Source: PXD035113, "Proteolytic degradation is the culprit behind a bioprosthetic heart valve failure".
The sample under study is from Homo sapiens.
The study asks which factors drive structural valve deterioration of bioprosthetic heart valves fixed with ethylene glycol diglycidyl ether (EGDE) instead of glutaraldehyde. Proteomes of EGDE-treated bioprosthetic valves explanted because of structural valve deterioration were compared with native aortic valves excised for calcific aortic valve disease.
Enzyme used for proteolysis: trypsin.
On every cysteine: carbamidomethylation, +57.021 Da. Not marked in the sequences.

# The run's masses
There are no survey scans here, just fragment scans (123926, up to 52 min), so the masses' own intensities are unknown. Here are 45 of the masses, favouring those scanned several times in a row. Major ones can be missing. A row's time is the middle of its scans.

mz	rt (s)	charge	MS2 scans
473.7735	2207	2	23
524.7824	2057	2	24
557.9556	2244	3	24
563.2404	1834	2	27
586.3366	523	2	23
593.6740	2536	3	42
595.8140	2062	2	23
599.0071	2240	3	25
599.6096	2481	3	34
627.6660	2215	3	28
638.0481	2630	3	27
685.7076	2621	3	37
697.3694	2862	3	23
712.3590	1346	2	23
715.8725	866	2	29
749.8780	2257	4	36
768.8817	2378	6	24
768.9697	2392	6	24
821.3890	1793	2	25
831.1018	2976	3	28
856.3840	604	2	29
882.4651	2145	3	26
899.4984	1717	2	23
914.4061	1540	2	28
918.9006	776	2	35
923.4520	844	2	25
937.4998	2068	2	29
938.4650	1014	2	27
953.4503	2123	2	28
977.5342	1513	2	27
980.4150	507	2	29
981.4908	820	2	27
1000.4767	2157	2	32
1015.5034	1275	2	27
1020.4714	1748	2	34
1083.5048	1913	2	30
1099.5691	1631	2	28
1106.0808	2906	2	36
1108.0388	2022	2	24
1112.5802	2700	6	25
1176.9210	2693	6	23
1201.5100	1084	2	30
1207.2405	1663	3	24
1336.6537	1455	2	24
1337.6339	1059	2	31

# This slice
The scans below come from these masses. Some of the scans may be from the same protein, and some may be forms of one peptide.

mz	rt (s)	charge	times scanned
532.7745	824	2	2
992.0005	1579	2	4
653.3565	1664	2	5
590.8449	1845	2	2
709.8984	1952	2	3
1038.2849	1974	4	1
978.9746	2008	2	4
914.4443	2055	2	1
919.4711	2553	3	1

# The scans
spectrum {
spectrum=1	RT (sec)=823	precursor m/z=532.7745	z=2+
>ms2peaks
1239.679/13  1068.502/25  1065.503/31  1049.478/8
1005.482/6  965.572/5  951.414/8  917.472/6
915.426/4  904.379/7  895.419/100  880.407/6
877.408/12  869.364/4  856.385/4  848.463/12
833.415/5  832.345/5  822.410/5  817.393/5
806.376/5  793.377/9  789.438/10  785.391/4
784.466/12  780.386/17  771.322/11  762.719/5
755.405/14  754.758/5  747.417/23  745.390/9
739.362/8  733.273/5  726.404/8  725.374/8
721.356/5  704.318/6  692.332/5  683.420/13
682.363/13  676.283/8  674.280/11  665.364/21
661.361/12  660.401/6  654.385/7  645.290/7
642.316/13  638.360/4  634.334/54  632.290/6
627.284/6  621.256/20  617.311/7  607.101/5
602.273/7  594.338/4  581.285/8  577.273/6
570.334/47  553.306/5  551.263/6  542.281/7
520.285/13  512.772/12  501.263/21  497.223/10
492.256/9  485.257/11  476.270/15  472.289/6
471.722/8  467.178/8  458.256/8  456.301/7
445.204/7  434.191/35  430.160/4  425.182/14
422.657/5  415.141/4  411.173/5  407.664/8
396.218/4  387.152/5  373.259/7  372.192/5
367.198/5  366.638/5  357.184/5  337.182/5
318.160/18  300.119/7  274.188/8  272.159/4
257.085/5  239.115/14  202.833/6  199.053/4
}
Match: ESTLNM(+15.99)VVR (prob. 0.90)
Fragment assignments:
  274.188 y2+
  300.119 b3-H2O+
  373.259 y3+
  520.285 y4+
  570.334 y5-CH4SO+
  617.311 y5-NH3+
  634.334 y5+
  674.280 b6-H2O+
  683.420 y6-CH4SO+
  747.417 y6+
  784.466 y7-CH4SO+
  848.463 y7+
  917.472 y8-H2O+

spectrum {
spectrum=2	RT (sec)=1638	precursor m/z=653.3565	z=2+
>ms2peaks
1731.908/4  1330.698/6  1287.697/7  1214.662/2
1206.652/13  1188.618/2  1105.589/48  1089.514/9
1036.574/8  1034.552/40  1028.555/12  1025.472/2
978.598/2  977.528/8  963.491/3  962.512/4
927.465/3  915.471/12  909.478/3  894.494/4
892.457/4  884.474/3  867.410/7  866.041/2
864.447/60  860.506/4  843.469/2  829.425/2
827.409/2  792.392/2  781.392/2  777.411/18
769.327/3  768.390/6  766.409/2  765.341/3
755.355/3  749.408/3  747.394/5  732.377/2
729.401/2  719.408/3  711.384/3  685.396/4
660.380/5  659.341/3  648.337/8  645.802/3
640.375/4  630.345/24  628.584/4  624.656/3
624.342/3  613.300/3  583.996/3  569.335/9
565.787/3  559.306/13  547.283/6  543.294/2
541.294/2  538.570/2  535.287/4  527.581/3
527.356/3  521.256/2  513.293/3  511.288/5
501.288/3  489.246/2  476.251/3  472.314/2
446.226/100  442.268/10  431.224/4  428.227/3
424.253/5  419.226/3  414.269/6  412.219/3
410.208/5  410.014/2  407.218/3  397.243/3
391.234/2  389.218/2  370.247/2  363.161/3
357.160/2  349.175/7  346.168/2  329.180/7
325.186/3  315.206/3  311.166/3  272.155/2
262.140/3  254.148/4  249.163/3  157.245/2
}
Match: VTAGISFAIPSDK (prob. 0.99)
Fragment assignments:
  254.148 b3-H2O+
  262.140 y2+
  311.166 b4-H2O+
  329.180 b4+
  349.175 y3+
  389.218 y7++
  414.269 a5+
  419.226 ISFA internal
  424.253 b5-H2O+
  442.268 b5+
  446.226 y4+
  511.288 b6-H2O+
  541.294 y5-H2O+
  559.306 y5+
  630.345 y6+
  719.408 a8+
  729.401 b8-H2O+
  747.394 b8+
  777.411 y7+
  864.447 y8+
  977.528 y9+
  1034.552 y10+
  1105.589 y11+
  1188.618 y12-H2O+
  1206.652 y12+

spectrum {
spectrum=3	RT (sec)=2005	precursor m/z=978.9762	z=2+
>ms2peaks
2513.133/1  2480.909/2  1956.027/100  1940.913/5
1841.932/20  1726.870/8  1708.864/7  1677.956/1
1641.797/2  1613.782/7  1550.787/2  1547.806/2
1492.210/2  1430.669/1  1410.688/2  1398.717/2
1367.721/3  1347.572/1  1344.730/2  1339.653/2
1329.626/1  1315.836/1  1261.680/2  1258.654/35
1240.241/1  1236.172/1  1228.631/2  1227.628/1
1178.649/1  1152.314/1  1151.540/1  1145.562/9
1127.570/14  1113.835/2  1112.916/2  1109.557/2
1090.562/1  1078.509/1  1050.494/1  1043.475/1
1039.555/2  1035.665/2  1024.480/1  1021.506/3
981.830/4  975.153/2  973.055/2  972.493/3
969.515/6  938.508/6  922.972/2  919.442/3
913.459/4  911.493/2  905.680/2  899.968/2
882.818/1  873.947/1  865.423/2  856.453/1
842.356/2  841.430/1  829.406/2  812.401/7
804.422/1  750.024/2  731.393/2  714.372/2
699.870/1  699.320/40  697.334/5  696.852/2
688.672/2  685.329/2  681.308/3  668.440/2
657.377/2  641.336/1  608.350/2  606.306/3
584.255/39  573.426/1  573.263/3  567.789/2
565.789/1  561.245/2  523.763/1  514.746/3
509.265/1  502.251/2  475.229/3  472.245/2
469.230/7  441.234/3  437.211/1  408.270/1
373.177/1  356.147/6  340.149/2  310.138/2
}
Match: RGNEDIM(+15.99)ITVIPEEIDP (prob. 0.65)
Fragment assignments:
  356.147 PEE internal
  469.230 IPEE internal
  514.746 b9-H2O++
  584.255 y5-H2O+
  681.308 y6-H2O+
  685.329 b6+
  699.320 y6+
  812.401 y7+
  1145.562 b10+
  1258.654 b11+
  1367.721 y12-H2O+
  1613.782 b14+
  1708.864 b15-H2O+
  1726.870 b15+

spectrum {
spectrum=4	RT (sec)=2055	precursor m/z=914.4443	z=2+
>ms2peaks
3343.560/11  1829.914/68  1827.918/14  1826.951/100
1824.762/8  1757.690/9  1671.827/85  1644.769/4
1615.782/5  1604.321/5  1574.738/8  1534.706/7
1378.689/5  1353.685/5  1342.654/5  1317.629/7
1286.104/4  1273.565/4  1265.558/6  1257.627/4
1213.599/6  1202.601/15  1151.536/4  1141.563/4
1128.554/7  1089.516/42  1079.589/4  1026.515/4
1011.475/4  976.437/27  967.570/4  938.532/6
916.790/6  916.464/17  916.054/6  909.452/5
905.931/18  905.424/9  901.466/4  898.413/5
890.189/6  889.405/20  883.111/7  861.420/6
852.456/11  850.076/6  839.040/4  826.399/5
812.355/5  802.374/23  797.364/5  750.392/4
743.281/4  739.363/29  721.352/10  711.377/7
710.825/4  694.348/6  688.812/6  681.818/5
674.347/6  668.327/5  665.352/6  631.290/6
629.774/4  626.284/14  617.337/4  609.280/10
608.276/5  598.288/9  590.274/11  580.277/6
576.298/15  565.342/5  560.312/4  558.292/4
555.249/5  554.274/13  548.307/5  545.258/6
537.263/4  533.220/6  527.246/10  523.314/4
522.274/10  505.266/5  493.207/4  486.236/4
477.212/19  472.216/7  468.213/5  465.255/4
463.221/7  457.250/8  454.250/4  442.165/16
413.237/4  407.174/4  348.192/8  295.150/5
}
Match: ALYYDLISSPDIHGTY (prob. 0.99)
Fragment assignments:
  348.192 b3+
  477.212 y4+
  505.266 YDLI internal
  545.258 y10++
  555.249 LYYD internal
  598.288 a5+
  608.276 b5-H2O+
  626.284 b5+
  721.352 b6-H2O+
  739.363 b6+
  802.374 y7+
  852.456 b7+
  889.405 y8+
  905.424 parent-H2O++
  905.931 parent-NH3++
  976.437 y9+
  1026.515 b9+
  1089.516 y10+
  1202.601 y11+
  1317.629 y12+

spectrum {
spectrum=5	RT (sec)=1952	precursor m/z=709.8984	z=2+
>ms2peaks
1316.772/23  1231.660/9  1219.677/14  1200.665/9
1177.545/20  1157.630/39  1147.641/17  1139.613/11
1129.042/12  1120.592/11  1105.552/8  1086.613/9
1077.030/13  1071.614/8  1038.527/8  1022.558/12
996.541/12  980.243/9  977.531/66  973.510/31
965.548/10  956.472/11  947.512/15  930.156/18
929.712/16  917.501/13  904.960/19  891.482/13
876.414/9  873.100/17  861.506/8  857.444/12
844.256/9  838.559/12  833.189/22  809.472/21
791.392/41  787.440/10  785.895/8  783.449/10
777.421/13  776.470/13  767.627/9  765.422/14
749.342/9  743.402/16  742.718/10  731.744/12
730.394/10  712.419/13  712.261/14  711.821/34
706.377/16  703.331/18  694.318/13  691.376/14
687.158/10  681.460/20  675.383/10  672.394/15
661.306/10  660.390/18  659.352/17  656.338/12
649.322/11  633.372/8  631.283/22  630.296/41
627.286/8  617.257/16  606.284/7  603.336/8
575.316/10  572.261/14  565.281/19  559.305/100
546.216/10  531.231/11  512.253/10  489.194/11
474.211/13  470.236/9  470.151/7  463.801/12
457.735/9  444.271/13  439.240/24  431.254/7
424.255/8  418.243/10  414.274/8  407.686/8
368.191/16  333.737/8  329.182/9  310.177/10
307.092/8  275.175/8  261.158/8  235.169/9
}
Relative to scan 2, the neutral mass is about 113.08 Da heavier. Shared peaks include that scan's b4+. Shifted by that mass: that scan's y4+ to 559.305 (y5+ here), y5+ to 672.394 (y6+ here), y8+ to 977.531 (y9+ here), y10+ to 1147.641 (y11+ here).
Match: VTAGISFAIPSDKI (prob. 0.85)
Fragment assignments:
  329.182 b4+
  424.255 b5-H2O+
  559.305 y5+
  672.394 y6+
  977.531 y9+
  1147.641 y11+
  1200.665 y12-H2O+

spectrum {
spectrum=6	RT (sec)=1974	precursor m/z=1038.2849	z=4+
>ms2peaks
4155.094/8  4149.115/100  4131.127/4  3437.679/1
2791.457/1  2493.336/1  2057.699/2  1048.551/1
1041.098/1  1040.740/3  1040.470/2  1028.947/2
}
Match: ALVYQHSPSTYIDLAVDEHGLWAIHSGPGTHSHLVLTK (prob. 0.60)
Fragment assignments: -

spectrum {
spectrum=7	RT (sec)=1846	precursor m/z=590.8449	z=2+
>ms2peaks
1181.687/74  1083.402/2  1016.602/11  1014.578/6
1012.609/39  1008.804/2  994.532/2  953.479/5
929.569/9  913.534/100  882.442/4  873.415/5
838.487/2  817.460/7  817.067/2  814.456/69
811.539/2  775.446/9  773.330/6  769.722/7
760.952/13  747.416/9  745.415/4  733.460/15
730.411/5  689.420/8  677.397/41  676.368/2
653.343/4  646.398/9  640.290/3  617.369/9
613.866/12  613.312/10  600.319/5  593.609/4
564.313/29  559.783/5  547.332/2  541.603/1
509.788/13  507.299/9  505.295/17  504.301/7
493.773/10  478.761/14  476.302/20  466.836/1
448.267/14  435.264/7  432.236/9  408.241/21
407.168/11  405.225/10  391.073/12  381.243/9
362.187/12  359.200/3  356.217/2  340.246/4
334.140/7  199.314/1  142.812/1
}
Match: PAVVHIELFR (prob. 0.99)
Fragment assignments:
  356.217 IEL internal
  435.264 y3+
  448.267 y7-H2O++
  504.301 b5+
  564.313 y4+
  617.369 b6+
  677.397 y5+
  814.456 y6+
  913.534 y7+
  1012.609 y8+

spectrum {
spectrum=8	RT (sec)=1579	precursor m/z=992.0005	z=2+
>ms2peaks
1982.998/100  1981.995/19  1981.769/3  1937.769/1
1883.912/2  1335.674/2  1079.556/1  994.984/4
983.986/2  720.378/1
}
Match: DKQLYAWNEGNQIIYK (prob. 0.60)
Fragment assignments:
  1335.674 y11+
  1982.998 parent+

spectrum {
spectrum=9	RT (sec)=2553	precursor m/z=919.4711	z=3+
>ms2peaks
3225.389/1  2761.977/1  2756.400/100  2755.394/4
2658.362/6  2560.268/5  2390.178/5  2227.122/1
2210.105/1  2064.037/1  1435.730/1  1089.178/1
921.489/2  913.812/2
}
Match: VPGLYYFVYHASHTANLCVLLYR (prob. 0.60)
Fragment assignments:
  913.812 parent-NH3+++
  921.489 b8-H2O+
  2064.037 y17+
  2210.105 y18-NH3+
  2227.122 y18+
  2390.178 y19+
  2560.268 y21+
  2756.400 parent+

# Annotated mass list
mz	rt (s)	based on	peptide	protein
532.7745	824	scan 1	ESTLNM(+15.99)VVR	HTRA1
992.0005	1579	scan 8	DKQLYAWNEGNQIIYK (uncertain)	OLFML1, if the peptide is right
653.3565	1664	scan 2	VTAGISFAIPSDK	HTRA1
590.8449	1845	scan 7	PAVVHIELFR	HTRA1
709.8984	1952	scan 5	VTAGISFAIPSDKI	HTRA1
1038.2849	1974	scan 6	ALVYQHSPSTYIDLAVDEHGLWAIHSGPGTHSHLVLTK (uncertain)	OLFML1, if the peptide is right
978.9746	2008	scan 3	RGNEDIM(+15.99)ITVIPEEIDP (uncertain)	HTRA1, if the peptide is right
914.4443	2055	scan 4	ALYYDLISSPDIHGTY	SERPINF1
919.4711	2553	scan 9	VPGLYYFVYHASHTANLCVLLYR (uncertain)	C1QC, if the peptide is right

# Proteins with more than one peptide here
- Scans 1, 2, 5 and 7: 4 peptides of Serine protease HTRA1 (HTRA1, Q92743). These scans cover residues 181-190, 347-360 and 455-463 of its 480 residues. Scan 3 may belong here too.